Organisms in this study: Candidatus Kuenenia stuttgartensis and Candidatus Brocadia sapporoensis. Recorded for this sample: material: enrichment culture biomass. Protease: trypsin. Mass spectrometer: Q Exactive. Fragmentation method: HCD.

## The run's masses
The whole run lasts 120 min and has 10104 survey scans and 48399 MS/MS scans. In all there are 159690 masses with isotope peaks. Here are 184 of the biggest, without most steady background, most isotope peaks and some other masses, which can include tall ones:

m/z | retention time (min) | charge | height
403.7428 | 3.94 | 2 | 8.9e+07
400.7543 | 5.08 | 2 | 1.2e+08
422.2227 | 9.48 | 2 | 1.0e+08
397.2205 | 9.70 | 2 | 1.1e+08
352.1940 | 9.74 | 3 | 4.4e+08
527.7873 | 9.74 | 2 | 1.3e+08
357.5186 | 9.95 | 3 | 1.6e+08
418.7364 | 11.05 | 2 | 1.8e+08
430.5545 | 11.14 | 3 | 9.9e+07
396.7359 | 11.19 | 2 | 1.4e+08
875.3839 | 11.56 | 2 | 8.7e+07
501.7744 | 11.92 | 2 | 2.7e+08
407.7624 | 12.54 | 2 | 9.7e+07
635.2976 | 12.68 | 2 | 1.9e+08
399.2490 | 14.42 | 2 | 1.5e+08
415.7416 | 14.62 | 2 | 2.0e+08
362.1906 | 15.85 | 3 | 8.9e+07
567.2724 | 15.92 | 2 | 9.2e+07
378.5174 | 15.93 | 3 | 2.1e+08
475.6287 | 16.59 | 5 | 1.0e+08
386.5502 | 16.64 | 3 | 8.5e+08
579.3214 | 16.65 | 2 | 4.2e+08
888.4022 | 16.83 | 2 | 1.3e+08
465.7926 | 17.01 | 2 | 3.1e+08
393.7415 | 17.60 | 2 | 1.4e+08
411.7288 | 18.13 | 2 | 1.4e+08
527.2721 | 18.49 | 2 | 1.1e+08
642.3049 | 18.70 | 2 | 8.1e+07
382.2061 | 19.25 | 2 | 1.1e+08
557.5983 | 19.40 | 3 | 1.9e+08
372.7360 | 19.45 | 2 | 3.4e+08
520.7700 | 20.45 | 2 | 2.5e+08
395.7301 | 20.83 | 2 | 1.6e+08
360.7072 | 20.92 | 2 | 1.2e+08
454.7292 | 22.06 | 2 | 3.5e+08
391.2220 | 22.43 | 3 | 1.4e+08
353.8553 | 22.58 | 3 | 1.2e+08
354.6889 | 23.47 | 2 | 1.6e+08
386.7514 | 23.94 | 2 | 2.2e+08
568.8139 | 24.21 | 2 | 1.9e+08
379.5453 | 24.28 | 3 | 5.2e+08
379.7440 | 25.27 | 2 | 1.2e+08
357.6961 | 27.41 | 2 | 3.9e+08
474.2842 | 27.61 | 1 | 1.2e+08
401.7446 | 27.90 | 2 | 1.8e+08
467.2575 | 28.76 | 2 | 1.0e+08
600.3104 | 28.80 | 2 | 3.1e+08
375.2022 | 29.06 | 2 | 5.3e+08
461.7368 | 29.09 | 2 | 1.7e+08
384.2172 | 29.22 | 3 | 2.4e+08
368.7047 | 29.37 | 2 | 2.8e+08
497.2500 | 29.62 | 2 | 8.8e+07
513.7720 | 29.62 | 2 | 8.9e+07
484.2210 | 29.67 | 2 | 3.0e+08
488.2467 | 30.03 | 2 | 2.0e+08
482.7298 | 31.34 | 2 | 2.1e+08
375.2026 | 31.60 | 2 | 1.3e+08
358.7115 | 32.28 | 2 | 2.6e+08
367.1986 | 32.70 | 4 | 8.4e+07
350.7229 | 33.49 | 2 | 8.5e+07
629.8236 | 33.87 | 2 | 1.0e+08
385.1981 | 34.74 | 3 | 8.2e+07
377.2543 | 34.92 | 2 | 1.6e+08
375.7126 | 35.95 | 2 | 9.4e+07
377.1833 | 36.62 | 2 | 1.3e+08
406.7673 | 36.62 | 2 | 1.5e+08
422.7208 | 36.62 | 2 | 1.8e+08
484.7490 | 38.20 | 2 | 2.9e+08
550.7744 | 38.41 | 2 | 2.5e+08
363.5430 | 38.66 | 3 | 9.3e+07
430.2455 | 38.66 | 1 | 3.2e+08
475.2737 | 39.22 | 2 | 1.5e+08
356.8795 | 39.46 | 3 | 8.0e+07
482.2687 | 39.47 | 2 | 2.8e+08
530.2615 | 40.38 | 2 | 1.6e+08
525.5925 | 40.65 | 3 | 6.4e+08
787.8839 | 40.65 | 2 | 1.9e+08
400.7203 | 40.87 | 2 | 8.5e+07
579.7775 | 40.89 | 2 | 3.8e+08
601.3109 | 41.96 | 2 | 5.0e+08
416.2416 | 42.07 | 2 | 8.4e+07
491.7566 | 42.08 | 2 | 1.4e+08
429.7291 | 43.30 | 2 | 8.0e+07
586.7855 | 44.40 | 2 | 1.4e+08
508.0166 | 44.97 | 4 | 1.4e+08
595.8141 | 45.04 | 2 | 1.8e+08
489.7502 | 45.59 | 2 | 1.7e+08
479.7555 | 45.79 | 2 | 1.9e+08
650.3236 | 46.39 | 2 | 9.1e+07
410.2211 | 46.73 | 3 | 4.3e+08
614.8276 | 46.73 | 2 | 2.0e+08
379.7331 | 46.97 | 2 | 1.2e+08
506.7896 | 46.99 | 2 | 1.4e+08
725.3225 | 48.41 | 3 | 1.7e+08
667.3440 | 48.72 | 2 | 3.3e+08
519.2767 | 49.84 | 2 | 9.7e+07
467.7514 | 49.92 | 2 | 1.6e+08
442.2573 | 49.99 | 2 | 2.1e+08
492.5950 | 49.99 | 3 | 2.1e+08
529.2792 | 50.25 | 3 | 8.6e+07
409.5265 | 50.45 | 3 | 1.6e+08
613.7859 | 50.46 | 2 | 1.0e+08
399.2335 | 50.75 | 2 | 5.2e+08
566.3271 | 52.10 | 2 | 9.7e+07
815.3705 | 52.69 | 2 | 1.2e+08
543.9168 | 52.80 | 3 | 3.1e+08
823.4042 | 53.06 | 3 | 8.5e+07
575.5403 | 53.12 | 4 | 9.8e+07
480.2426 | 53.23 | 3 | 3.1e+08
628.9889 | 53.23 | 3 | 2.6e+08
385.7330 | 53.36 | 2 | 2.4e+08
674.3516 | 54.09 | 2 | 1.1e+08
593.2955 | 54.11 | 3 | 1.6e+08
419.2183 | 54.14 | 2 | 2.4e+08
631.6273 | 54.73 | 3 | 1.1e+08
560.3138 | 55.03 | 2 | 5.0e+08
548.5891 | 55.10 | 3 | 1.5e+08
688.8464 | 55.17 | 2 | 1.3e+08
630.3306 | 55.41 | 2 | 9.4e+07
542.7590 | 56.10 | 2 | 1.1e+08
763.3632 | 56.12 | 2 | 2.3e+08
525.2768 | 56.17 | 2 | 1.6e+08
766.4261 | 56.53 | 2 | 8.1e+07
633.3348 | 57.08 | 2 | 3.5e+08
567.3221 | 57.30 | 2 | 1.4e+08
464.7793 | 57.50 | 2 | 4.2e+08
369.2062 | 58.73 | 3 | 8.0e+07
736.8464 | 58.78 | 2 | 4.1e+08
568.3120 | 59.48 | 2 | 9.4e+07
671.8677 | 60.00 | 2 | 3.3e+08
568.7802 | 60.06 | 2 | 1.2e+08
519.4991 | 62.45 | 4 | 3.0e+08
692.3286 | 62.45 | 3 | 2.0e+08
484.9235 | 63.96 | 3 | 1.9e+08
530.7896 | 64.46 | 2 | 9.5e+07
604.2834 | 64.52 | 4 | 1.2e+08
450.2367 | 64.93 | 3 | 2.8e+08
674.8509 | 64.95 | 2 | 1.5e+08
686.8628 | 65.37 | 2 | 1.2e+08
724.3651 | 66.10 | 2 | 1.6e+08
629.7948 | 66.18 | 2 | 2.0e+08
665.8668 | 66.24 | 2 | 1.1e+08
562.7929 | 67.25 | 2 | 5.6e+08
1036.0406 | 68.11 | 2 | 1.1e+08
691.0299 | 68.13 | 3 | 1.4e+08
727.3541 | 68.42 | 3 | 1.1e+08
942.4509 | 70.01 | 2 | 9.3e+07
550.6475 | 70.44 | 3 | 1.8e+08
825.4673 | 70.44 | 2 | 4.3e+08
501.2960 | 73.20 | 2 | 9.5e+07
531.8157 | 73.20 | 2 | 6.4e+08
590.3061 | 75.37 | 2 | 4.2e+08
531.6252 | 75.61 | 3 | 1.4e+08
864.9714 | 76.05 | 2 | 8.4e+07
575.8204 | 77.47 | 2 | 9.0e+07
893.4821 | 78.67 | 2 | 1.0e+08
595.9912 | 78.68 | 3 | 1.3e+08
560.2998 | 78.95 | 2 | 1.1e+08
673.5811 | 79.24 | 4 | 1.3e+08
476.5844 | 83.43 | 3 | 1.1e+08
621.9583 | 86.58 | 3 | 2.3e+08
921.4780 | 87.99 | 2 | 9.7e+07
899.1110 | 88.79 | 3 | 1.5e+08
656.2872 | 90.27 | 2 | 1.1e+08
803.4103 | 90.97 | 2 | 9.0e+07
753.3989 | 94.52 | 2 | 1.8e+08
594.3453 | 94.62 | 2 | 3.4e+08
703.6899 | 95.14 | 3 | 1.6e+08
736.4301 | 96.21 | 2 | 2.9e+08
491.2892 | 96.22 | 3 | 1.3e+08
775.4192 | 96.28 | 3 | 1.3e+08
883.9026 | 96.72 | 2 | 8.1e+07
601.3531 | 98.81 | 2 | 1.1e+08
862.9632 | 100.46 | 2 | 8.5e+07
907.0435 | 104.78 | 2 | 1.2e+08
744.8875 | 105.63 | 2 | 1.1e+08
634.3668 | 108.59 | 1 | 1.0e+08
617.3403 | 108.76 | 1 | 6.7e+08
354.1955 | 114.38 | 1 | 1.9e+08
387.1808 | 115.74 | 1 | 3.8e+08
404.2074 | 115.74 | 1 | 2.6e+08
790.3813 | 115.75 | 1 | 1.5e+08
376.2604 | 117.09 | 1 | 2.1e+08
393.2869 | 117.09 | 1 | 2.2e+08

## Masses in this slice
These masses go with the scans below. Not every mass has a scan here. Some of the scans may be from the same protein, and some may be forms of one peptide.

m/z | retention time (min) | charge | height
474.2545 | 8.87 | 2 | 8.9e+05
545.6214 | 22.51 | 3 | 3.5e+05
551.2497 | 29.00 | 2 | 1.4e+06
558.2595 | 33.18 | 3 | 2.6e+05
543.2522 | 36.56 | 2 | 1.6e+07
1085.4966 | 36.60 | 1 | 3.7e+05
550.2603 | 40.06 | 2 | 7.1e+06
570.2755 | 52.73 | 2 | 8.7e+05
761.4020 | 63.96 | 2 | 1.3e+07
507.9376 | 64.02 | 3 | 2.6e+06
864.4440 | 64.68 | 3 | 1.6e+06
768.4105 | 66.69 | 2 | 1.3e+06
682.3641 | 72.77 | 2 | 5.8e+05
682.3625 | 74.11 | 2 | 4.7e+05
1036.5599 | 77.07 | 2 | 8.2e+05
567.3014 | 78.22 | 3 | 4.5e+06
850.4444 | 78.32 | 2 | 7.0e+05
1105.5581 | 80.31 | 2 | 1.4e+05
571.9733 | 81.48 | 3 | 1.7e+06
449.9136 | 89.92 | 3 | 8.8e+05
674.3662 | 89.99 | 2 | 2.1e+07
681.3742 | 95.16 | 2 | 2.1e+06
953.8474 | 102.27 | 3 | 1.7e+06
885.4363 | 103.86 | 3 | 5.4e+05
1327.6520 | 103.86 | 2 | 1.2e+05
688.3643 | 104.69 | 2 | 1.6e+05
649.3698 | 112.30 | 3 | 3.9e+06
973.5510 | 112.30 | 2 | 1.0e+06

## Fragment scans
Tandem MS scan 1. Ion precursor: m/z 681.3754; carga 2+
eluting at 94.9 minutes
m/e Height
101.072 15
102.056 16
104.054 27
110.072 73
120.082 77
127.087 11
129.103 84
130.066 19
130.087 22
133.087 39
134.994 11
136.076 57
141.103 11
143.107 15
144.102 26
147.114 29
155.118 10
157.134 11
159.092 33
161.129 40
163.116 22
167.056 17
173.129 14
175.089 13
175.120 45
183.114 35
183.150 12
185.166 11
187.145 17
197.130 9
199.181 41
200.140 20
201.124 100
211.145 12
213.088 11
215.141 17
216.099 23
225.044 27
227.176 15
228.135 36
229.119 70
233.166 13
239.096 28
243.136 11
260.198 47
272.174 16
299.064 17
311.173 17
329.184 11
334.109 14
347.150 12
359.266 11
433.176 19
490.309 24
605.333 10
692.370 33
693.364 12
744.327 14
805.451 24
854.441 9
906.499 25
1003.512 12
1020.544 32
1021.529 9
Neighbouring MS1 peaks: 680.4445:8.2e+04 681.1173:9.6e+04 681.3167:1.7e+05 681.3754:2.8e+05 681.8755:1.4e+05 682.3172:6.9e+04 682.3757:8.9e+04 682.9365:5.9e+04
Fragment ions: nothing assigned
Candidate peptides: unassigned

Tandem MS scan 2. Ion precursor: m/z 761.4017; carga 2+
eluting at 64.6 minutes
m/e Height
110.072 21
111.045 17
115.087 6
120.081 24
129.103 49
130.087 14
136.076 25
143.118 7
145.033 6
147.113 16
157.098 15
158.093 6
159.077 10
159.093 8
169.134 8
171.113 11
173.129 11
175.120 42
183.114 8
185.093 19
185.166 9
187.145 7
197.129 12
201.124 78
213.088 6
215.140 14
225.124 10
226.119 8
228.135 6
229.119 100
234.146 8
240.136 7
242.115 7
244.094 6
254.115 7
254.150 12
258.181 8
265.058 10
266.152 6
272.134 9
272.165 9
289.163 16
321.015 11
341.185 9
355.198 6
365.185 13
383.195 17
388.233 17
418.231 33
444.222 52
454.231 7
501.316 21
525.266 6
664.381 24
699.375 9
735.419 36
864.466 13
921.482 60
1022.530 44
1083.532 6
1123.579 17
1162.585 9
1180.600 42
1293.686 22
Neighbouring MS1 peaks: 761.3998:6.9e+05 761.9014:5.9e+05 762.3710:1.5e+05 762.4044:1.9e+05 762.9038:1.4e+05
Fragment ions: 175.120: y1 +R, 289.163: y2 +N, 388.233: y3 +V, 501.316: y4 +L, 664.381: y5 +Y, 735.419: y6 +A, 864.466: y7 +E, 921.482: y8 +G, 1022.530: y9 +T, 1123.579: y10 +T, 1180.600: y11 +G, 1293.686: y12 +L, 229.119: b2 +VE, 158.093: y1-NH3, 272.134: y2-NH3, 1162.585: y11-H2O, 201.124: a2, 143.118: internal LG-CO, 159.077: internal GT, 171.113: internal LG, 136.076: imm(Y)
Candidate peptides: {"VELGTTGEAYLVNR": 0.99}

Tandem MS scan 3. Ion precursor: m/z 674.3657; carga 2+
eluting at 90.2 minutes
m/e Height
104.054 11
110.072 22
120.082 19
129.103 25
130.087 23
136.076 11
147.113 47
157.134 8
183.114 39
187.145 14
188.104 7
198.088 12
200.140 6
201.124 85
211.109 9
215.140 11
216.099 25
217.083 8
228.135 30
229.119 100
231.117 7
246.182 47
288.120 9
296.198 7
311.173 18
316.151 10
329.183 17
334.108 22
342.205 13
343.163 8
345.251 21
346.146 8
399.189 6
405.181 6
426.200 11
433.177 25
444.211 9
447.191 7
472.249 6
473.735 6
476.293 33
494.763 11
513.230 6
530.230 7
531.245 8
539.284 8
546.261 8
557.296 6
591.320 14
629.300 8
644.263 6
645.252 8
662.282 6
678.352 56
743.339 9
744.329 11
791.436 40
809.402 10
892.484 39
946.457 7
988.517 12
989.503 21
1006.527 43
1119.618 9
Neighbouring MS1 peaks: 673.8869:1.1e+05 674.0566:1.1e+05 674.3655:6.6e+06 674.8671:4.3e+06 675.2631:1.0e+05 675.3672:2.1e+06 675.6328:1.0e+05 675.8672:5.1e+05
Fragment ions: 147.113: y1 +K, 246.182: y2 +V, 345.251: y3 +V, 476.293: y4 +M, 591.320: y5 +D, 678.352: y6 +S, 791.436: y7 +L, 892.484: y8 +T, 1006.527: y9 +N, 1119.618: y10 +I, 229.119: b2 +LD, 342.205: b3 +I, 557.296: b5 +NT, 129.103: y1-H2O, 130.087: y1-NH3, 988.517: y9-H2O, 989.503: y9-NH3, 494.763: y9-H2O^2+, 211.109: b2-H2O, 539.284: b5-H2O, 201.124: a2, 187.145: internal TL-CO, 188.104: internal NT-CO, 198.088: internal NT-H2O, 200.140: internal IN-CO, 215.140: internal TL, 216.099: internal NT, 228.135: internal IN, 231.117: internal MV, 311.173: internal INT-H2O, 316.151: internal LSD, 329.183: internal INT, 334.108: internal SDM, 343.163: internal DIN, 346.146: internal DMV, 433.177: internal SDMV, 444.211: internal DINT, 447.191: internal LSDM, 104.054: imm(M)
Candidate peptides: {"LDINTLSDMVVK": 0.99}

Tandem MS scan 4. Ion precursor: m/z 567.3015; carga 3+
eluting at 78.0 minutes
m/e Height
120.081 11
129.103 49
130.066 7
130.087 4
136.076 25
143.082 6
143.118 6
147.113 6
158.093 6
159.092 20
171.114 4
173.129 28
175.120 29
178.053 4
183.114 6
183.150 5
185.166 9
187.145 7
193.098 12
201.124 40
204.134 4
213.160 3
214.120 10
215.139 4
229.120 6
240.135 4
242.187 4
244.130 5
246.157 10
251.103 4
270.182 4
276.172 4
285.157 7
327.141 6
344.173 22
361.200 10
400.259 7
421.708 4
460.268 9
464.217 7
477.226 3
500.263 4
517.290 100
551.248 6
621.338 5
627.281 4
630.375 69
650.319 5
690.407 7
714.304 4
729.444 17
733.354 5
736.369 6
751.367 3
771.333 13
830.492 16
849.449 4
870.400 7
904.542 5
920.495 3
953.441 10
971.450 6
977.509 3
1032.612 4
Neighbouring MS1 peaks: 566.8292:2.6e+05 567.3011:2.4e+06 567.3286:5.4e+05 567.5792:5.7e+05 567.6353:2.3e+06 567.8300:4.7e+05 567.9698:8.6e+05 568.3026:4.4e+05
Fragment ions: 175.120: y1 +R, 361.200: y2 +W, 460.268: y3 +V, 517.290: y4 +G, 630.375: y5 +L, 729.444: y6 +V, 830.492: y7 +T, 464.217: b4, 627.281: b5 +Y, 771.333: b7 +SG, 870.400: b8 +V, 971.450: b9 +T, 158.093: y1-NH3, 344.173: y2-NH3, 500.263: y4-NH3, 953.441: b9-H2O, 477.226: b9-H2O^2+, 193.098: a2, 143.118: internal LG-CO, 171.114: internal LG, 173.129: internal VT-CO, 183.114: internal VT-H2O, 185.166: internal VL-CO, 201.124: internal VT, 213.160: internal VL, 244.130: internal KD, 251.103: internal YS, 270.182: internal VLG, 136.076: imm(Y), 159.092: imm(W)
Candidate peptides: {"GYKDYSGVTVLGVWR": 0.99}

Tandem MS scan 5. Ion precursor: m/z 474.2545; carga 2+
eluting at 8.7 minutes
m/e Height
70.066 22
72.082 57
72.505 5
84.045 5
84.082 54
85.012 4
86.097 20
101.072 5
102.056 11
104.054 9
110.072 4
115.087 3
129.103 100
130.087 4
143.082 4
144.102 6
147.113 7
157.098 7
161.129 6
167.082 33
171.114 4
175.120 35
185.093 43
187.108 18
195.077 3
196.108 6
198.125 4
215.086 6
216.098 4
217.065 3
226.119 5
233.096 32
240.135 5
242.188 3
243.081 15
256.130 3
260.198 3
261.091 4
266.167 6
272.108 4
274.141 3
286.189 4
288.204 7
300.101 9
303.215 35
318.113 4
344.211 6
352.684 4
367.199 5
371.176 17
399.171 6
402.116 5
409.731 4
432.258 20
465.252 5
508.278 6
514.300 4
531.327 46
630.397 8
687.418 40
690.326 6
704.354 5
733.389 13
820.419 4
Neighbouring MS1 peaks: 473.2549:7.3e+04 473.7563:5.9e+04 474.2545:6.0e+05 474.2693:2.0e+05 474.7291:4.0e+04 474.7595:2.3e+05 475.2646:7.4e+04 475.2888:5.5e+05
Fragment ions: 175.120: y1 +R, 303.215: y2 +K, 432.258: y3 +E, 531.327: y4 +V, 266.167: y4^2+, 630.397: y5 +V, 687.418: y6 +G, 344.211: y6^2+, 409.731: y7^2+ +M, 261.091: b2 +EM, 318.113: b3 +G, 286.189: y2-NH3, 514.300: y4-NH3, 243.081: b2-H2O, 300.101: b3-H2O, 399.171: b4-H2O, 102.056: a1, 233.096: a2, 465.252: precursor-H2O^2+, 129.103: internal GV-CO, 157.098: internal GV, 72.082: imm(V), 84.045: imm(E-H2O), 84.082: imm(K-NH3), 104.054: imm(M)
Candidate peptides: {"EMGVVEKR": 0.99}

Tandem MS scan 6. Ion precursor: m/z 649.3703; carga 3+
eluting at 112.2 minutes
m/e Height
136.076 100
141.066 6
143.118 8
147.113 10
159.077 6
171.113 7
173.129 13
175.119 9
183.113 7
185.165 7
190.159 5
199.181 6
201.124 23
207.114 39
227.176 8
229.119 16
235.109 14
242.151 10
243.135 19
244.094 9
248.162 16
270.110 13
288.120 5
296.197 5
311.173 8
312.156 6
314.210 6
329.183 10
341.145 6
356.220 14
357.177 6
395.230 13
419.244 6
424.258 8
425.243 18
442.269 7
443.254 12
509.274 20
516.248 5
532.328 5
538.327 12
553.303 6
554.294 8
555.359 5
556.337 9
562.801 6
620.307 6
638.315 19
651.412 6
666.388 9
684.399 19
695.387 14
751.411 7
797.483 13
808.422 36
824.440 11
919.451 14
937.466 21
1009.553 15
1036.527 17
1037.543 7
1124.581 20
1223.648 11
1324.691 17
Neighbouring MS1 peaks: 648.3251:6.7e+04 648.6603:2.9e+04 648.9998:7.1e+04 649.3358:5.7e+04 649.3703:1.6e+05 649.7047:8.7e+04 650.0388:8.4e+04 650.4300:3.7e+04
Fragment ions: 147.113: y1 +K, 248.162: y2 +T, 395.230: y3 +F, 509.274: y4 +N, 638.315: y5 +E, 751.411: y6 +L, 808.422: y7 +G, 937.466: y8 +E, 1036.527: y9 +V, 242.151: b2 +IQ, 329.183: b3 +S, 442.269: b4 +L, 555.359: b5 +L, 684.399: b6 +E, 797.483: b7 +L, 620.307: y5-H2O, 919.451: y8-H2O, 311.173: b3-H2O, 312.156: b3-NH3, 424.258: b4-H2O, 425.243: b4-NH3, 538.327: b5-NH3, 666.388: b6-H2O, 296.197: internal SLL-H2O, 314.210: internal SLL, 356.220: internal LLE, 357.177: internal LEN, 443.254: internal SLLE
Candidate peptides: {"IQSLLELIVEGLENFTK": 0.50, "LQSLLEIIVEGLENFTK": 0.50}
Further peaks fit a co-eluting peptide: YAGTEVTVDGKEYLIMR (3+, m/z 649.00): 175.119: y1, 235.109: b2, 419.244: y3, 532.328: y4, 824.440: y6, 1009.553: y8, 1124.581: y9, 1223.648: y10, 1324.691: y11

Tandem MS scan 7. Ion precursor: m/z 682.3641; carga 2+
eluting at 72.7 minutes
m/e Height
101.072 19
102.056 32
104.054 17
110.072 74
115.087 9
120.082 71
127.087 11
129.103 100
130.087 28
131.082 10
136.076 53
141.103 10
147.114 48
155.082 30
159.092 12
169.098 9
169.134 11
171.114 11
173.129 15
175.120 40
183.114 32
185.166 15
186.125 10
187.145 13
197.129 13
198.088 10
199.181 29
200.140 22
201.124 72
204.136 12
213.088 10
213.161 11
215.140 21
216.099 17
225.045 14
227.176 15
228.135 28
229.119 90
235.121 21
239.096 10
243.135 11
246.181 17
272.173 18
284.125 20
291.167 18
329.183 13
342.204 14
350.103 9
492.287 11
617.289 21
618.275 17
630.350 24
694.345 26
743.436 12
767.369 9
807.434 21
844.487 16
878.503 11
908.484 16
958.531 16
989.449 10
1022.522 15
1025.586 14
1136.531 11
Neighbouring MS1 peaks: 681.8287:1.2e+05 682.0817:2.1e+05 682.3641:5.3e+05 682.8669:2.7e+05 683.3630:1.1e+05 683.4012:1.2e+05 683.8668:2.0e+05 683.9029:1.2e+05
Relative to scan 3, the neutral mass is about 16.00 Da heavier. The peaks in common include scan 3's b2, b3, y1 and y2. Moved by the same mass: that scan's y4 to 492.287, y6 to 694.345, y7 to 807.434, y8 to 908.484, y9 to 1022.522.
Fragment ions: 147.114: y1 +K, 246.181: y2 +V, 492.287: y4 +M(ox)V, 694.345: y6 +SD, 807.434: y7 +L, 908.484: y8 +T, 1022.522: y9 +N, 229.119: b2 +LD, 342.204: b3 +I, 129.103: y1-H2O, 130.087: y1-NH3, 630.350: y6-CH4SO, 743.436: y7-CH4SO, 201.124: a2, 329.183: internal INT, 350.103: internal SDM(ox), 104.054: imm(M)
Candidate peptides: {"LDINTLSDM(ox)VVK": 0.99}

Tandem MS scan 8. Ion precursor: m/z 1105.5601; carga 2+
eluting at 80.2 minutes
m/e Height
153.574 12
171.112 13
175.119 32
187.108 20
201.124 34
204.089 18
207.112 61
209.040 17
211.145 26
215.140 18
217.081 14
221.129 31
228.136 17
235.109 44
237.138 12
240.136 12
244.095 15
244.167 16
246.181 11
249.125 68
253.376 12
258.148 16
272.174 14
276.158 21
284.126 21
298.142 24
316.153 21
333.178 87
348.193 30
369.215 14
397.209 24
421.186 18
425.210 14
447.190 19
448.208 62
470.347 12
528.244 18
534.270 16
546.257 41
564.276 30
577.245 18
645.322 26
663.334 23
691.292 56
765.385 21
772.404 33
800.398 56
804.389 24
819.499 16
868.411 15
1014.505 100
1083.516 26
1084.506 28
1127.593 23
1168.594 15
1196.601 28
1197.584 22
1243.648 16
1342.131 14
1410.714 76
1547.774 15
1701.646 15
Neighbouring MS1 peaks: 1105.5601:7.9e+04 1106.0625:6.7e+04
Fragment ions: 276.158: y2 +EK, 333.178: y3 +G, 448.208: y4 +N(deam), 577.245: y5 +E, 691.292: y6 +N, 804.389: y7 +I, 1014.505: y9 +PL, 1127.593: y10 +I, 1410.714: y13 +PAD, 1547.774: y14 +H, 249.125: b2 +TF, 348.193: b3 +V, 564.276: b5 +SE, 663.334: b6 +V, 800.398: b7 +H, 1083.516: b10 +PAD, 1196.601: b11 +I, 258.148: y2-H2O, 316.153: y3-NH3, 765.385: y14-H2O^2+, 546.257: b5-H2O, 645.322: b6-H2O, 221.129: a2, 772.404: a7, 187.108: internal VS, 211.145: internal IP, 217.081: internal SE, 228.136: internal IN, 237.138: internal VH, 244.095: internal NE, 284.126: internal PAD, 397.209: internal PADI, 421.186: internal HPAD
Candidate peptides: {"TFVSEVHPADIPLINEN(deam)GEK": 0.99}

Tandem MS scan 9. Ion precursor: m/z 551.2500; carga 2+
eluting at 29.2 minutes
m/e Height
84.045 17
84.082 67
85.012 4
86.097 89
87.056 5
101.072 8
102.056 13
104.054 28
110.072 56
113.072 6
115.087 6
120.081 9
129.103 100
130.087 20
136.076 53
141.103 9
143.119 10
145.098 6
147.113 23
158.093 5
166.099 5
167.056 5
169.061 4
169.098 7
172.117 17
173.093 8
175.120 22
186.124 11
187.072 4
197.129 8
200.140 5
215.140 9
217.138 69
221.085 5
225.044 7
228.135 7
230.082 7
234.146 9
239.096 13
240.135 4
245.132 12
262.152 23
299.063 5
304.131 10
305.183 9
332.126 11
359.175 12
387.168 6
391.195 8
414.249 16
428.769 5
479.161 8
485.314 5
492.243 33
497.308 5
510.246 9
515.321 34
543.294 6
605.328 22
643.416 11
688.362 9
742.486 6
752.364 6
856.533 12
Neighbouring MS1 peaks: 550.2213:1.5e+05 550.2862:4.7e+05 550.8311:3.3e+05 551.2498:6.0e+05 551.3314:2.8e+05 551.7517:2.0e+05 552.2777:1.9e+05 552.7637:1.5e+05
Fragment ions: 175.120: y1 +R, 262.152: y2 +S, 391.195: y3 +E, 492.243: y4 +T, 605.328: y5 +I, 752.364: y6 +M(ox), 187.072: b2 +EG, 158.093: y1-NH3, 688.362: y6-CH4SO, 169.061: b2-H2O, 332.126: b3-H2O, 479.161: b4-H2O, 102.056: a1, 84.045: imm(E-H2O), 86.097: imm(L/I), 104.054: imm(M), 136.076: imm(Y)
Candidate peptides: {"EGYM(ox)ITESR": 0.99}

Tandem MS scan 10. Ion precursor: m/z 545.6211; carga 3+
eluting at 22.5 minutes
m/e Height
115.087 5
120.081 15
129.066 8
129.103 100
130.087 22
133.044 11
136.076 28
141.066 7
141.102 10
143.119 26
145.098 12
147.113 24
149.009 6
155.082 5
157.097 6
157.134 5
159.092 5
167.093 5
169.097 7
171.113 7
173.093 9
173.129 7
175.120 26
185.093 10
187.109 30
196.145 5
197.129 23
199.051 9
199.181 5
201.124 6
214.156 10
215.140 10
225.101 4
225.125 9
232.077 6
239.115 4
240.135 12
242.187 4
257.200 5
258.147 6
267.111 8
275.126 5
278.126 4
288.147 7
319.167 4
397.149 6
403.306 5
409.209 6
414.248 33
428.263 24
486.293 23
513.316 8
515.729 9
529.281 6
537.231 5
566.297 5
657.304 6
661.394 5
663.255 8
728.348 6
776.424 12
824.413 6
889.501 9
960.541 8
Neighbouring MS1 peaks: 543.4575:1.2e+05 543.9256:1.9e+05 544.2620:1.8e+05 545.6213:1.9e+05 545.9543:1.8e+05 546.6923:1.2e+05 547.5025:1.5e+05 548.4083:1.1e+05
Fragment ions: 147.113: y1 +K, 403.306: y3 +KK, 661.394: y5 +EE, 776.424: y6 +D, 889.501: y7 +L, 960.541: y8 +A, 129.103: y1-H2O, 130.087: y1-NH3, 257.200: y2-H2O, 225.125: b2-NH3, 657.304: b6-H2O, 728.348: b7-H2O, 214.156: a2, 133.044: imm(C(cam))
Candidate peptides: {"QLTTAC(cam)ALDEEKKK": 0.90}

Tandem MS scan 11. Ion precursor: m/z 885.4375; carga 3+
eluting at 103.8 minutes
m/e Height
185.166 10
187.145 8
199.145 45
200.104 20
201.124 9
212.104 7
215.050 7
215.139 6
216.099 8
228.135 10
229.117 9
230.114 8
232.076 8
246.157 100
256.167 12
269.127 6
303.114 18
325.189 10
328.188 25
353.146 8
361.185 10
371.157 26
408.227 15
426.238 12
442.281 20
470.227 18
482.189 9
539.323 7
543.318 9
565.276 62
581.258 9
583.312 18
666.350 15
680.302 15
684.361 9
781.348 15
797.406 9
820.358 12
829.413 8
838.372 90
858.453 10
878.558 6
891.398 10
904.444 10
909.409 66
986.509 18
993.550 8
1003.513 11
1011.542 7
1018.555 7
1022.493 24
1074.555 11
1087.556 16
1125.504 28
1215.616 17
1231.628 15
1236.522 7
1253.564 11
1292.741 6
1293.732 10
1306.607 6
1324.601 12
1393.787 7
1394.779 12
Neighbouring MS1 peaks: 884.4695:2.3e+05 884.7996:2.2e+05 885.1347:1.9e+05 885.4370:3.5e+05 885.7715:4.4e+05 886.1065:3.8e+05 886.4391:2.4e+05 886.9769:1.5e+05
Fragment ions: 246.157: y2 +AR, 361.185: y3 +D, 565.276: y5 +GF, 680.302: y6 +D, 781.348: y7 +T, 838.372: y8 +G, 909.409: y9 +A, 1022.493: y10 +I, 1125.504: y11 +C, 1253.564: y12 +Q, 1324.601: y13 +A, 199.145: b2 +VV, 328.188: b3 +E, 583.312: b6 +PGT, 797.406: b8 +DV, 1011.542: b10 +LT, 1231.628: b12 +YG, 820.358: y8-H2O, 891.398: y9-H2O, 187.145: internal LT-CO, 200.104: internal AQ, 201.124: internal VE-CO, 212.104: internal AGT-H2O, 215.139: internal LT, 228.135: internal GVA, 229.117: internal VE, 230.114: internal AGT, 232.076: internal QC, 303.114: internal AQC, 371.157: internal PGTD, 470.227: internal PGTDV
Candidate peptides: {"VVEPGTDVLTYGVAQCIAGTDGFDAR": 0.99}

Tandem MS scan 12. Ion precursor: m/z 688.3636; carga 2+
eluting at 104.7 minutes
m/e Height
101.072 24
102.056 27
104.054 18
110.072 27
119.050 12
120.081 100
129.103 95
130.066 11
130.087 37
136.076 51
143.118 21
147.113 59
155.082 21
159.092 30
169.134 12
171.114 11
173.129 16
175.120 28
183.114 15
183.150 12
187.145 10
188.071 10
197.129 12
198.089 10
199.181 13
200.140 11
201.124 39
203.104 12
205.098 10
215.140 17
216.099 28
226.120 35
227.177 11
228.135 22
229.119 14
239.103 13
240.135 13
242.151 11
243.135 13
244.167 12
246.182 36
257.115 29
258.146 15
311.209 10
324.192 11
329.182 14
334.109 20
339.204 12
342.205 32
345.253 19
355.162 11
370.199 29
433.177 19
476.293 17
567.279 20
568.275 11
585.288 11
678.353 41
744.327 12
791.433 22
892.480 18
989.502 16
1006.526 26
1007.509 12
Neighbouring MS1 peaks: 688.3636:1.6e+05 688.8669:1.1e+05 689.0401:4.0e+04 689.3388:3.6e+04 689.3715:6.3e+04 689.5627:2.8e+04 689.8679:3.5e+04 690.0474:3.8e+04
Against scan 3, this peptide measures about 28.00 Da heavier. The peaks in common include that scan's y1, y2, y3, y4, y6, y7, y8 and y9. Moved by the same mass: scan 3's b2 to 257.115, b3 to 370.199, b5 to 585.288.
Fragment ions: 147.113: y1 +K, 246.182: y2 +V, 345.253: y3 +V, 476.293: y4 +M, 678.353: y6 +SD, 791.433: y7 +L, 892.480: y8 +T, 1006.526: y9 +N, 257.115: b2 +(fo)-LD, 370.199: b3 +I, 585.288: b5 +NT, 129.103: y1-H2O, 130.087: y1-NH3, 989.502: y9-NH3, 239.103: b2-H2O, 567.279: b5-H2O, 229.119: a2, 342.205: a3, 329.182: internal INT, 334.109: internal SDM, 433.177: internal SDMV, 104.054: imm(M)
Candidate peptides: {"(fo)-LDINTLSDMVVK": 0.85}

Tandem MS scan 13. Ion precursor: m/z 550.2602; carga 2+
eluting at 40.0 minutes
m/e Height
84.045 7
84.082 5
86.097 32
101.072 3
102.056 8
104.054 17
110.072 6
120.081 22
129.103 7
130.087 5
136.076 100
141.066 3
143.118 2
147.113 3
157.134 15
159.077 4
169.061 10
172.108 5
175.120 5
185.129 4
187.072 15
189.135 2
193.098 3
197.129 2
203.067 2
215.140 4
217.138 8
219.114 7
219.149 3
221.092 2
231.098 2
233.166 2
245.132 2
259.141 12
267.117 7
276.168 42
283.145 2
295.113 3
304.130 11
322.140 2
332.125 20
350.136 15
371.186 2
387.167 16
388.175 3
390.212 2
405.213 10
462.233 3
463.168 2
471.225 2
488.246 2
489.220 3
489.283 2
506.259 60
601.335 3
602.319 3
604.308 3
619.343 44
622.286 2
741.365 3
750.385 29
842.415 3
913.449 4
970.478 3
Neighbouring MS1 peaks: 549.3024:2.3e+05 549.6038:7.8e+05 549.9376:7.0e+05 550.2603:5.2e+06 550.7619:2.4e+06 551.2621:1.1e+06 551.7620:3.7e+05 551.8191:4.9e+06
Fragment ions: 189.135: y1 +R(me), 276.168: y2 +S, 405.213: y3 +E, 506.259: y4 +T, 619.343: y5 +I, 750.385: y6 +M, 913.449: y7 +Y, 970.478: y8 +G, 187.072: b2 +EG, 350.136: b3 +Y, 172.108: y1-NH3, 259.141: y2-NH3, 488.246: y4-H2O, 601.335: y5-H2O, 602.319: y5-NH3, 169.061: b2-H2O, 332.125: b3-H2O, 463.168: b4-H2O, 102.056: a1, 159.077: a2, 322.140: a3, 193.098: internal GY-CO, 197.129: internal IT-H2O, 215.140: internal IT, 217.138: internal MI-CO, 221.092: internal GY, 231.098: internal TE, 245.132: internal MI, 267.117: internal YM-CO, 295.113: internal YM, 84.045: imm(E-H2O), 86.097: imm(L/I), 104.054: imm(M), 136.076: imm(Y)
Candidate peptides: {"EGYMITESR(me)": 0.90}

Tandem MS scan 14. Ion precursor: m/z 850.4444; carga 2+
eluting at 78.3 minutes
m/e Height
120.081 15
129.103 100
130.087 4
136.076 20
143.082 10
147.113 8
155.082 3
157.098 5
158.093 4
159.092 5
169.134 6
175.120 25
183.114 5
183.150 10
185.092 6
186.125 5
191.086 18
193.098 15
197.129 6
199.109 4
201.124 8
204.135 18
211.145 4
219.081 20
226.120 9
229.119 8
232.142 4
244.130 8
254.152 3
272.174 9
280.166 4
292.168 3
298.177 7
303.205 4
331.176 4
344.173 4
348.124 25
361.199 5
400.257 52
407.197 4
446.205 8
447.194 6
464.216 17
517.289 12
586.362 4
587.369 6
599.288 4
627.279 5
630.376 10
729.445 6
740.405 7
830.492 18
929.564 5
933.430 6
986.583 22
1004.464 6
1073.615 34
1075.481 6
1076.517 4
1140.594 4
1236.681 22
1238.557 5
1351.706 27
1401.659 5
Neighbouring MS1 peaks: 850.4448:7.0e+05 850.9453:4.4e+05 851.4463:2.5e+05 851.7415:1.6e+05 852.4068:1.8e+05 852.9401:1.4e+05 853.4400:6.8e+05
Same neutral mass as scan 4, in a different charge state and at about the same time. Shared peaks include that scan's b4, b5, y1, y2, y4, y5, y6 and y7.
Fragment ions: 175.120: y1 +R, 361.199: y2 +W, 517.289: y4 +GV, 630.376: y5 +L, 729.445: y6 +V, 830.492: y7 +T, 929.564: y8 +V, 986.583: y9 +G, 1073.615: y10 +S, 1236.681: y11 +Y, 1351.706: y12 +D, 740.405: y13^2+ +K, 464.216: b4, 627.279: b5 +Y, 158.093: y1-NH3, 344.173: y2-NH3, 331.176: b3-H2O, 446.205: b4-H2O, 447.194: b4-NH3, 193.098: a2, 599.288: a5, 226.120: internal SGV-H2O, 244.130: internal SGV, 407.197: internal YKD, 136.076: imm(Y), 159.092: imm(W)
Candidate peptides: {"GYKDYSGVTVLGVWR": 0.99}
Further peaks fit a co-eluting peptide: SMEVLDDGGPISVPVGK (2+, m/z 850.44): 147.113: y1, 204.135: y2, 219.081: b2, 303.205: y3, 348.124: b3, 400.257: y4, 586.362: y6, 1140.594: y12

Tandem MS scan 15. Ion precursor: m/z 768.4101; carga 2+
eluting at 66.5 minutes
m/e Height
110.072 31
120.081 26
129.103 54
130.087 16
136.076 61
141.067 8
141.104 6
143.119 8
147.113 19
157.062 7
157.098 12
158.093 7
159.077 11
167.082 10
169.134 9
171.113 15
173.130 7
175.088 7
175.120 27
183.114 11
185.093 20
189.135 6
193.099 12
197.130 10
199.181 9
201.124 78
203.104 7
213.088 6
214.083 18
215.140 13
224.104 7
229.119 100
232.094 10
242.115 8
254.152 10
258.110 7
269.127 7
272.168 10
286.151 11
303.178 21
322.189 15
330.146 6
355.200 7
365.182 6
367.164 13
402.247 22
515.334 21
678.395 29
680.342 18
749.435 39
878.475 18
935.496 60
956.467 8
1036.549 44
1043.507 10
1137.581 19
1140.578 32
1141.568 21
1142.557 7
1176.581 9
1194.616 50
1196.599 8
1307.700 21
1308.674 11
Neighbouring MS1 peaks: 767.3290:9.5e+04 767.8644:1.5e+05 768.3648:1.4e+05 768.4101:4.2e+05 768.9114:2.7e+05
Against scan 2, the neutral mass is about 14.02 Da heavier. The peaks in common include that scan's b2. Moved by the same mass: that scan's y1 to 189.135, y2 to 303.178, y3 to 402.247, y4 to 515.334, y5 to 678.395.
Fragment ions: 189.135: y1 +R(me), 303.178: y2 +N, 402.247: y3 +V, 515.334: y4 +L, 678.395: y5 +Y, 749.435: y6 +A, 878.475: y7 +E, 935.496: y8 +G, 1036.549: y9 +T, 1194.616: y11 +GT, 1307.700: y12 +L, 229.119: b2 +VE, 286.151: y2-NH3, 201.124: a2, 141.067: internal GT-H2O, 143.119: internal LG-CO, 159.077: internal GT, 171.113: internal LG, 185.093: internal TT-H2O, 203.104: internal TT, 258.110: internal GEA, 136.076: imm(Y)
Candidate peptides: {"VELGTTGEAYLVNR(me)": 0.80}

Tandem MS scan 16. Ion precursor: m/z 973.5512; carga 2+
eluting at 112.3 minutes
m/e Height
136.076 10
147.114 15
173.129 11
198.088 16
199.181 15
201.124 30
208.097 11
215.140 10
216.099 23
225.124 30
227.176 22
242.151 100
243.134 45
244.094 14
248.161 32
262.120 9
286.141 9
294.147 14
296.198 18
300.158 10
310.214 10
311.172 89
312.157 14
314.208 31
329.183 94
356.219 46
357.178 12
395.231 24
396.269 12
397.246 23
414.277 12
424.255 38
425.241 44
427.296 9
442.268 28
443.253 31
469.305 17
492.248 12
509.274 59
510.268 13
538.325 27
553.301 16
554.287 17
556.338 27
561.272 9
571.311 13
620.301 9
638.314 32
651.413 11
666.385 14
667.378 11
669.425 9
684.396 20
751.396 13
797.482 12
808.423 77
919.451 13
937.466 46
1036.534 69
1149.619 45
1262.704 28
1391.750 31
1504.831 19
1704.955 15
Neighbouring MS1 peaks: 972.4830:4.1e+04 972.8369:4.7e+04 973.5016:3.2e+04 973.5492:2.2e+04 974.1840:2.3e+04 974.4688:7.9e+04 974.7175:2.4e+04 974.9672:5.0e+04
Fragment ions: 147.114: y1 +K, 248.161: y2 +T, 395.231: y3 +F, 509.274: y4 +N, 638.314: y5 +E, 751.396: y6 +L, 808.423: y7 +G, 937.466: y8 +E, 1036.534: y9 +V, 1149.619: y10 +I, 1262.704: y11 +L, 1391.750: y12 +E, 1504.831: y13 +L, 1704.955: y15 +SL, 242.151: b2 +IQ, 329.183: b3 +S, 442.268: b4 +L, 684.396: b6 +LE, 797.482: b7 +L, 492.248: y4-NH3, 620.301: y5-H2O, 919.451: y8-H2O, 225.124: b2-NH3, 311.172: b3-H2O, 312.157: b3-NH3, 424.255: b4-H2O, 425.241: b4-NH3, 538.325: b5-NH3, 666.385: b6-H2O, 173.129: internal SL-CO, 198.088: internal QS-H2O, 199.181: internal LL-CO, 201.124: internal SL, 215.140: internal LE-CO, 216.099: internal QS, 227.176: internal LL, 243.134: internal LE, 244.094: internal EN, 262.120: internal NF, 286.141: internal VEG, 296.198: internal SLL-H2O, 300.158: internal EGL, 314.208: internal SLL, 356.219: internal LLE, 357.178: internal LEN, 443.253: internal SLLE, 469.305: internal LLEL
Candidate peptides: {"IQSLLELIVEGLENFTK": 0.50, "LQSLLEIIVEGLENFTK": 0.50}

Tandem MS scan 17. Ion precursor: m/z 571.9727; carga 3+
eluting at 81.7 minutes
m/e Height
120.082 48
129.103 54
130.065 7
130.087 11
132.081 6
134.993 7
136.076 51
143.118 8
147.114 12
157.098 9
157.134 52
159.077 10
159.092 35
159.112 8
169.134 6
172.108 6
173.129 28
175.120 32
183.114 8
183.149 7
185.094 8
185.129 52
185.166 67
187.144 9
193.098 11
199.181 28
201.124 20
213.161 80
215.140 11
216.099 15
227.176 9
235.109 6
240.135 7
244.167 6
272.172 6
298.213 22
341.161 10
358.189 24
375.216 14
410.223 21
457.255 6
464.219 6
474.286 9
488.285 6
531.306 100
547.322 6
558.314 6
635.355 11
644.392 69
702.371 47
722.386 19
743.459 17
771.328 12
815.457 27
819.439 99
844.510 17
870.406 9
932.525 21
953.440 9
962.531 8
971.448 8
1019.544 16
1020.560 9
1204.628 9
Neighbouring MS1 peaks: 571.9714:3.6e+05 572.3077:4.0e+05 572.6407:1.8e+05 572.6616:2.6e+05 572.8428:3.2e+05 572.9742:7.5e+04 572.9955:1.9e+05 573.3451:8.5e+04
Relative to scan 4, the neutral mass is about 14.01 Da heavier. Shared peaks include that scan's b4, b7, b8 and b9. Moved by the same mass: that scan's y2 to 375.216, y3 to 474.286, y4 to 531.306, y5 to 644.392, y6 to 743.459.
Fragment ions: 375.216: y2 +WR(me), 474.286: y3 +V, 531.306: y4 +G, 644.392: y5 +L, 743.459: y6 +V, 844.510: y7 +T, 464.219: b4, 771.328: b7 +YSG, 870.406: b8 +V, 971.448: b9 +T, 172.108: y1-NH3, 358.189: y2-NH3, 457.255: y3-NH3, 953.440: b9-H2O, 193.098: a2, 136.076: imm(Y), 159.092: imm(W)
Candidate peptides: {"GYKDYSGVTVLGVWR(me)": 0.65}

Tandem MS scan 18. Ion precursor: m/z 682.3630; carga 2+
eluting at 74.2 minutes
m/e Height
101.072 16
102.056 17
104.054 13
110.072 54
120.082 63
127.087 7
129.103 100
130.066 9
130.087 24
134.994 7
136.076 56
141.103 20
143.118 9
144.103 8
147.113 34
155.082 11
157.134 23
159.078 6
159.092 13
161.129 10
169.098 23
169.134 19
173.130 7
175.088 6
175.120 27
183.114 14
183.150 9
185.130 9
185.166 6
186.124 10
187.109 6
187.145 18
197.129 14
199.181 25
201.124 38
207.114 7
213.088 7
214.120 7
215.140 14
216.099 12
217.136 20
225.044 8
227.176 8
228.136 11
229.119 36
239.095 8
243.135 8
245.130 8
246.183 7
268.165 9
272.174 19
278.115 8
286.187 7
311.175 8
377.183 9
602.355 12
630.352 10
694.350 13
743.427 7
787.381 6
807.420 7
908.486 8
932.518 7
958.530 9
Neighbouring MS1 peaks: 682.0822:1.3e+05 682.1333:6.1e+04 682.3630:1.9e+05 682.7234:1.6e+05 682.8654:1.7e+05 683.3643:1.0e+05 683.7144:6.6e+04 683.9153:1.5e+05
Same precursor as scan 7, but 2 min later. The peaks in common include that scan's b2, y1, y2, y6, y7 and y8.
Fragment ions: 147.113: y1 +K, 246.183: y2 +V, 694.350: y6, 807.420: y7 +L, 908.486: y8 +T, 229.119: b2 +LD, 129.103: y1-H2O, 130.087: y1-NH3, 630.352: y6-CH4SO, 958.530: y9-CH4SO, 201.124: a2, 104.054: imm(M)
Candidate peptides: {"LDINTLSDM(ox)VVK": 0.99}

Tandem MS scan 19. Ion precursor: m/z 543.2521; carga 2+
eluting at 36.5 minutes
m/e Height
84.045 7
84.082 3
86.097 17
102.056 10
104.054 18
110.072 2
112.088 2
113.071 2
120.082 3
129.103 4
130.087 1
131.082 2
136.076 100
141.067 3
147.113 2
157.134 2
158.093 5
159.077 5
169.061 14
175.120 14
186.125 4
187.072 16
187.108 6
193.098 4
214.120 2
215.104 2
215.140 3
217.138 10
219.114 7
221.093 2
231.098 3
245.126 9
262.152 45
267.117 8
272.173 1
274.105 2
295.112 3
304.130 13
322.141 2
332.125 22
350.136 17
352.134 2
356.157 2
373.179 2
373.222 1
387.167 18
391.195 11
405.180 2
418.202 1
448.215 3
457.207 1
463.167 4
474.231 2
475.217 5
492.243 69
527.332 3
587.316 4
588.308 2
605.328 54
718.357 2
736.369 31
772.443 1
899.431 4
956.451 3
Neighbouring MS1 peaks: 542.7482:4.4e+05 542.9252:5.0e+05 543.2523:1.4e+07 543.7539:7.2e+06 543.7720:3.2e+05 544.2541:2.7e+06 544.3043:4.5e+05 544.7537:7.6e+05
Compared with scan 13, this peptide measures about 14.02 Da lighter. The peaks in common include that scan's b2 and b3. Shifted by that mass: scan 13's y1 to 175.120, y2 to 262.152, y3 to 391.195, y4 to 492.243, y5 to 605.328.
Fragment ions: 175.120: y1 +R, 262.152: y2 +S, 391.195: y3 +E, 492.243: y4 +T, 605.328: y5 +I, 736.369: y6 +M, 899.431: y7 +Y, 956.451: y8 +G, 187.072: b2 +EG, 350.136: b3 +Y, 158.093: y1-NH3, 245.126: y2-NH3, 474.231: y4-H2O, 475.217: y4-NH3, 587.316: y5-H2O, 718.357: y6-H2O, 169.061: b2-H2O, 332.125: b3-H2O, 463.167: b4-H2O, 102.056: a1, 159.077: a2, 322.141: a3, 193.098: internal GY-CO, 215.140: internal IT, 221.093: internal GY, 231.098: internal TE, 267.117: internal YM-CO, 295.112: internal YM, 352.134: internal GYM, 84.045: imm(E-H2O), 86.097: imm(L/I), 104.054: imm(M), 112.088: imm(R-NH3), 136.076: imm(Y)
Candidate peptides: {"EGYMITESR": 0.99}

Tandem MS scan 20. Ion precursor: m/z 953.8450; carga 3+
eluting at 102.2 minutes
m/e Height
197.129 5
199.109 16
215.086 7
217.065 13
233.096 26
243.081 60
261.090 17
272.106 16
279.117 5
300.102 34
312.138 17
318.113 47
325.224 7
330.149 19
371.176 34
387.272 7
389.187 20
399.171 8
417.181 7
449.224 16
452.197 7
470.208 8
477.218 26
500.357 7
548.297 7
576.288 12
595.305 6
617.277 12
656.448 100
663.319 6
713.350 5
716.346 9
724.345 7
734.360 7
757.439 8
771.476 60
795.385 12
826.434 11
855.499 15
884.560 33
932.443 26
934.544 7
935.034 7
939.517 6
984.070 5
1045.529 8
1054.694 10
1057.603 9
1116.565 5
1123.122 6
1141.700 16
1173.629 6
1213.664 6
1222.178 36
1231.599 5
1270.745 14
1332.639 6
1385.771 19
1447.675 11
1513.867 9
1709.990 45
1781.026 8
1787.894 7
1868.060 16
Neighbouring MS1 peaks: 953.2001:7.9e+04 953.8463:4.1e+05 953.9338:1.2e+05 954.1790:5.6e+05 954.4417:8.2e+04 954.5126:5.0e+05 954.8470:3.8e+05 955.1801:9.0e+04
Fragment ions: 387.272: y3 +VLR, 500.357: y4 +I, 656.448: y6 +GV, 771.476: y7 +N(deam), 884.560: y8 +I, 1141.700: y11 +SGI, 1270.745: y12 +E, 1385.771: y13 +D, 1513.867: y14 +K, 757.439: y14^2+, 1709.990: y16 +PV, 855.499: y16^2+, 1781.026: y17 +A, 1868.060: y18 +S, 934.544: y18^2+, 984.070: y19^2+ +V, 1057.603: y20^2+ +F, 1123.122: y21^2+ +M, 1222.178: y23^2+ +PT, 261.090: b2 +EM, 318.113: b3 +G, 417.181: b4 +V, 795.385: b15^2+, 1213.664: y23-NH3^2+, 243.081: b2-H2O, 300.102: b3-H2O, 399.171: b4-H2O, 233.096: a2, 389.187: a4, 197.129: internal VP, 199.109: internal PT, 279.117: internal MF, 312.138: internal PTM-H2O, 325.224: internal PVK, 330.149: internal PTM, 477.218: internal PTMF, 576.288: internal PTMFV, 663.319: internal PTMFVS
Candidate peptides: {"EMGVPTMFVSAPVKDESGIIN(deam)GVIVLR": 0.99}

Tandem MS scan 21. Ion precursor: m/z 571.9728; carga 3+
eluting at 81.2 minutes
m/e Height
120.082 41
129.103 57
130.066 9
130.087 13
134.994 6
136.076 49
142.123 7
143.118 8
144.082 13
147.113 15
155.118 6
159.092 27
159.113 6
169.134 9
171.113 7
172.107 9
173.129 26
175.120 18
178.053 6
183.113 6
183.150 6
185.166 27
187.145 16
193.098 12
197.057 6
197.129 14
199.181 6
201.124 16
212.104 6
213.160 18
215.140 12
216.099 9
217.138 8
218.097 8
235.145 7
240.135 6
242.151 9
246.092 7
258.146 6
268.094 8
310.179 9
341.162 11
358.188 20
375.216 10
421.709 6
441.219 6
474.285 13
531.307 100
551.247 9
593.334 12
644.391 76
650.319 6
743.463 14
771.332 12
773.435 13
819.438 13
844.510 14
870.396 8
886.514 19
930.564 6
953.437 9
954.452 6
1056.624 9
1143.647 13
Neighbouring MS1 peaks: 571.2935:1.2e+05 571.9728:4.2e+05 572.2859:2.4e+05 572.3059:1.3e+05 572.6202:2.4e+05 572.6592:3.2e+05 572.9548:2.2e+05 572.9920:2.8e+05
Against scan 4, this peptide measures about 14.01 Da heavier. Recurring here: scan 4's b7 and b8. Moved by the same mass: that scan's y2 to 375.216, y3 to 474.285, y4 to 531.307, y5 to 644.391, y6 to 743.463.
Fragment ions: 375.216: y2 +WR(me), 474.285: y3 +V, 531.307: y4 +G, 644.391: y5 +L, 743.463: y6 +V, 844.510: y7 +T, 771.332: b7, 870.396: b8 +V, 172.107: y1-NH3, 358.188: y2-NH3, 953.437: b9-H2O, 193.098: a2, 240.135: internal GVT-H2O, 258.146: internal GVT, 136.076: imm(Y), 159.092: imm(W)
Candidate peptides: {"GYKDYSGVTVLGVWR(me)": 0.65}

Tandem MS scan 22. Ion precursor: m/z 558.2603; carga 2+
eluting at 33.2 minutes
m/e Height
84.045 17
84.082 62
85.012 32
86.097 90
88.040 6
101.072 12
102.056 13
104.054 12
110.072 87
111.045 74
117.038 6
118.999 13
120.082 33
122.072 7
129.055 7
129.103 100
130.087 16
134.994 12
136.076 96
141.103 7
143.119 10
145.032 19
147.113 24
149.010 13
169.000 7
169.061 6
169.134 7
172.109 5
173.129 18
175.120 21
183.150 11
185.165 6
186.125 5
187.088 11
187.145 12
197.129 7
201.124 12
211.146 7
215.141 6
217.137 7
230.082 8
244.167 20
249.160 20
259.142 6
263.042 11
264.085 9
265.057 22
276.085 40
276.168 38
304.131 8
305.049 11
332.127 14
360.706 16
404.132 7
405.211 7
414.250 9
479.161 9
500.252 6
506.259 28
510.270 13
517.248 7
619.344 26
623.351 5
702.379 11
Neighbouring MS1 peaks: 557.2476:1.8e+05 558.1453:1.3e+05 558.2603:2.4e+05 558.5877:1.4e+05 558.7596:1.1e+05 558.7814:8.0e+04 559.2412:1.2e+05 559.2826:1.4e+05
Fragment ions: 276.168: y2 +SR(me), 405.211: y3 +E, 506.259: y4 +T, 619.344: y5 +I, 172.109: y1-NH3, 259.142: y2-NH3, 702.379: y6-CH4SO, 169.061: b2-H2O, 332.127: b3-H2O, 479.161: b4-H2O, 102.056: a1, 84.045: imm(E-H2O), 86.097: imm(L/I), 104.054: imm(M), 136.076: imm(Y)
Candidate peptides: {"EGYM(ox)ITESR(me)": 0.40, "EGYM(ox)ITE(me)SR": 0.20}

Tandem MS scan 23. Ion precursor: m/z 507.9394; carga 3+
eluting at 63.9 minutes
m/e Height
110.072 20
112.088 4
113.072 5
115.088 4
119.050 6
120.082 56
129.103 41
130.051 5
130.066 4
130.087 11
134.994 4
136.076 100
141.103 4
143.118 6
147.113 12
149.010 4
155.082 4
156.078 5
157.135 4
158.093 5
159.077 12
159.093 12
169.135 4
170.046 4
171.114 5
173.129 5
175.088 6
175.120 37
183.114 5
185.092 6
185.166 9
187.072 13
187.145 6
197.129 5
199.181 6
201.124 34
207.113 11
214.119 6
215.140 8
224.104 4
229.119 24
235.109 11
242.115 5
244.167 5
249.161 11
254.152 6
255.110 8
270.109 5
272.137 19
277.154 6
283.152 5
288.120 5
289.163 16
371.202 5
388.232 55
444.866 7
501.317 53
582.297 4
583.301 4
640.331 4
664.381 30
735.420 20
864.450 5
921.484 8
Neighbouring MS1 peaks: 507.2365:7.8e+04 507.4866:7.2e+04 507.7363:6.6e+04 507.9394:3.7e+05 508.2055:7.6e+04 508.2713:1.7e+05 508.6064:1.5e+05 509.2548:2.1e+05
Same neutral mass as scan 2, in a different charge state. The peaks in common include scan 2's b2, y1, y2, y3, y4, y5, y6 and y8.
Fragment ions: 175.120: y1 +R, 289.163: y2 +N, 388.232: y3 +V, 501.317: y4 +L, 664.381: y5 +Y, 735.420: y6 +A, 921.484: y8 +GE, 229.119: b2 +VE, 158.093: y1-NH3, 272.137: y2-NH3, 371.202: y3-NH3, 582.297: y11-NH3^2+, 640.331: b7-H2O, 201.124: a2, 143.118: internal LG-CO, 159.077: internal GT, 171.114: internal LG, 187.072: internal GE, 207.113: internal AY-CO, 214.119: internal VN, 235.109: internal AY, 249.161: internal YL-CO, 270.109: internal TGE-H2O, 277.154: internal YL, 288.120: internal TGE, 112.088: imm(R-NH3), 136.076: imm(Y)
Candidate peptides: {"VELGTTGEAYLVNR": 0.99}

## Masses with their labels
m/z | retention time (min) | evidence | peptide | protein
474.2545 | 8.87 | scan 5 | EMGVVEKR | Cache domain-containing protein (Q1Q1D0)
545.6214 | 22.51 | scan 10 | QLTTAC(cam)ALDEEKKK | Cache domain-containing protein (Q1Q1D0)
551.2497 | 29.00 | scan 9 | EGYM(ox)ITESR | Cache domain-containing protein (Q1Q1D0)
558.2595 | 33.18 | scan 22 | EGYM(ox)ITESR(me) (only a guess) | Cache domain-containing protein (Q1Q1D0), if the peptide is right
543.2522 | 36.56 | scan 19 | EGYMITESR | Cache domain-containing protein (Q1Q1D0)
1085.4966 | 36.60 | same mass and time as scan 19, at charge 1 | EGYMITESR | Cache domain-containing protein (Q1Q1D0)
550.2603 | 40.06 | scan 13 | EGYMITESR(me) | Cache domain-containing protein (Q1Q1D0)
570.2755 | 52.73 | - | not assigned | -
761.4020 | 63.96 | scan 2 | VELGTTGEAYLVNR | Cache domain-containing protein (Q1Q1D0)
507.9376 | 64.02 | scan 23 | VELGTTGEAYLVNR | Cache domain-containing protein (Q1Q1D0)
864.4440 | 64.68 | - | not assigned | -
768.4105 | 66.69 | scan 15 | VELGTTGEAYLVNR(me) (uncertain) | Cache domain-containing protein (Q1Q1D0), if the peptide is right
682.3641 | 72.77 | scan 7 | LDINTLSDM(ox)VVK | Cache domain-containing protein (Q1Q1D0)
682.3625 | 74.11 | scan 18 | LDINTLSDM(ox)VVK | Cache domain-containing protein (Q1Q1D0)
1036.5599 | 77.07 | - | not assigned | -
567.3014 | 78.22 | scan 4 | GYKDYSGVTVLGVWR | Cache domain-containing protein (Q1Q1D0)
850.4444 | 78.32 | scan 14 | GYKDYSGVTVLGVWR | Cache domain-containing protein (Q1Q1D0)
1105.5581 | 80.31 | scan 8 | TFVSEVHPADIPLINEN(deam)GEK | Cache domain-containing protein (Q1Q1D0)
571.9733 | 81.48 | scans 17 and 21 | GYKDYSGVTVLGVWR(me) (uncertain) | Cache domain-containing protein (Q1Q1D0), if the peptide is right
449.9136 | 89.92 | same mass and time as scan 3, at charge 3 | LDINTLSDMVVK | Cache domain-containing protein (Q1Q1D0)
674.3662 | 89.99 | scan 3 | LDINTLSDMVVK | Cache domain-containing protein (Q1Q1D0)
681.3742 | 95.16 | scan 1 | not assigned | -
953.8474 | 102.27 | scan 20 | EMGVPTMFVSAPVKDESGIIN(deam)GVIVLR | Cache domain-containing protein (Q1Q1D0)
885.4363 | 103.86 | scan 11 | VVEPGTDVLTYGVAQCIAGTDGFDAR | Cache domain-containing protein (Q1Q1D0)
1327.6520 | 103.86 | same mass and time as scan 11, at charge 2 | VVEPGTDVLTYGVAQCIAGTDGFDAR | Cache domain-containing protein (Q1Q1D0)
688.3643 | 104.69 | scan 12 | (fo)-LDINTLSDMVVK | Cache domain-containing protein (Q1Q1D0)
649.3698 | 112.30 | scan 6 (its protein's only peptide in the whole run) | IQSLLELIVEGLENFTK (I or L uncertain) | atpB (rests on one peptide)
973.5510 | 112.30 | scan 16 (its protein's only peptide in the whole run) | IQSLLELIVEGLENFTK (I or L uncertain) | atpB (rests on one peptide)

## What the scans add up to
- Scans 2, 3, 4, 5, 7, 8, 9, 10, 11, 12, 13, 14, 18, 19, 20 and 23: 9 peptides of Cache domain-containing protein (kuste3052, Q1Q1D0, Kuenenia stuttgartiensis). These scans cover residues 147-228, 235-242, 249-289 and 339-352 of its 352 residues. Scans 15, 17, 21 and 22 may belong here too.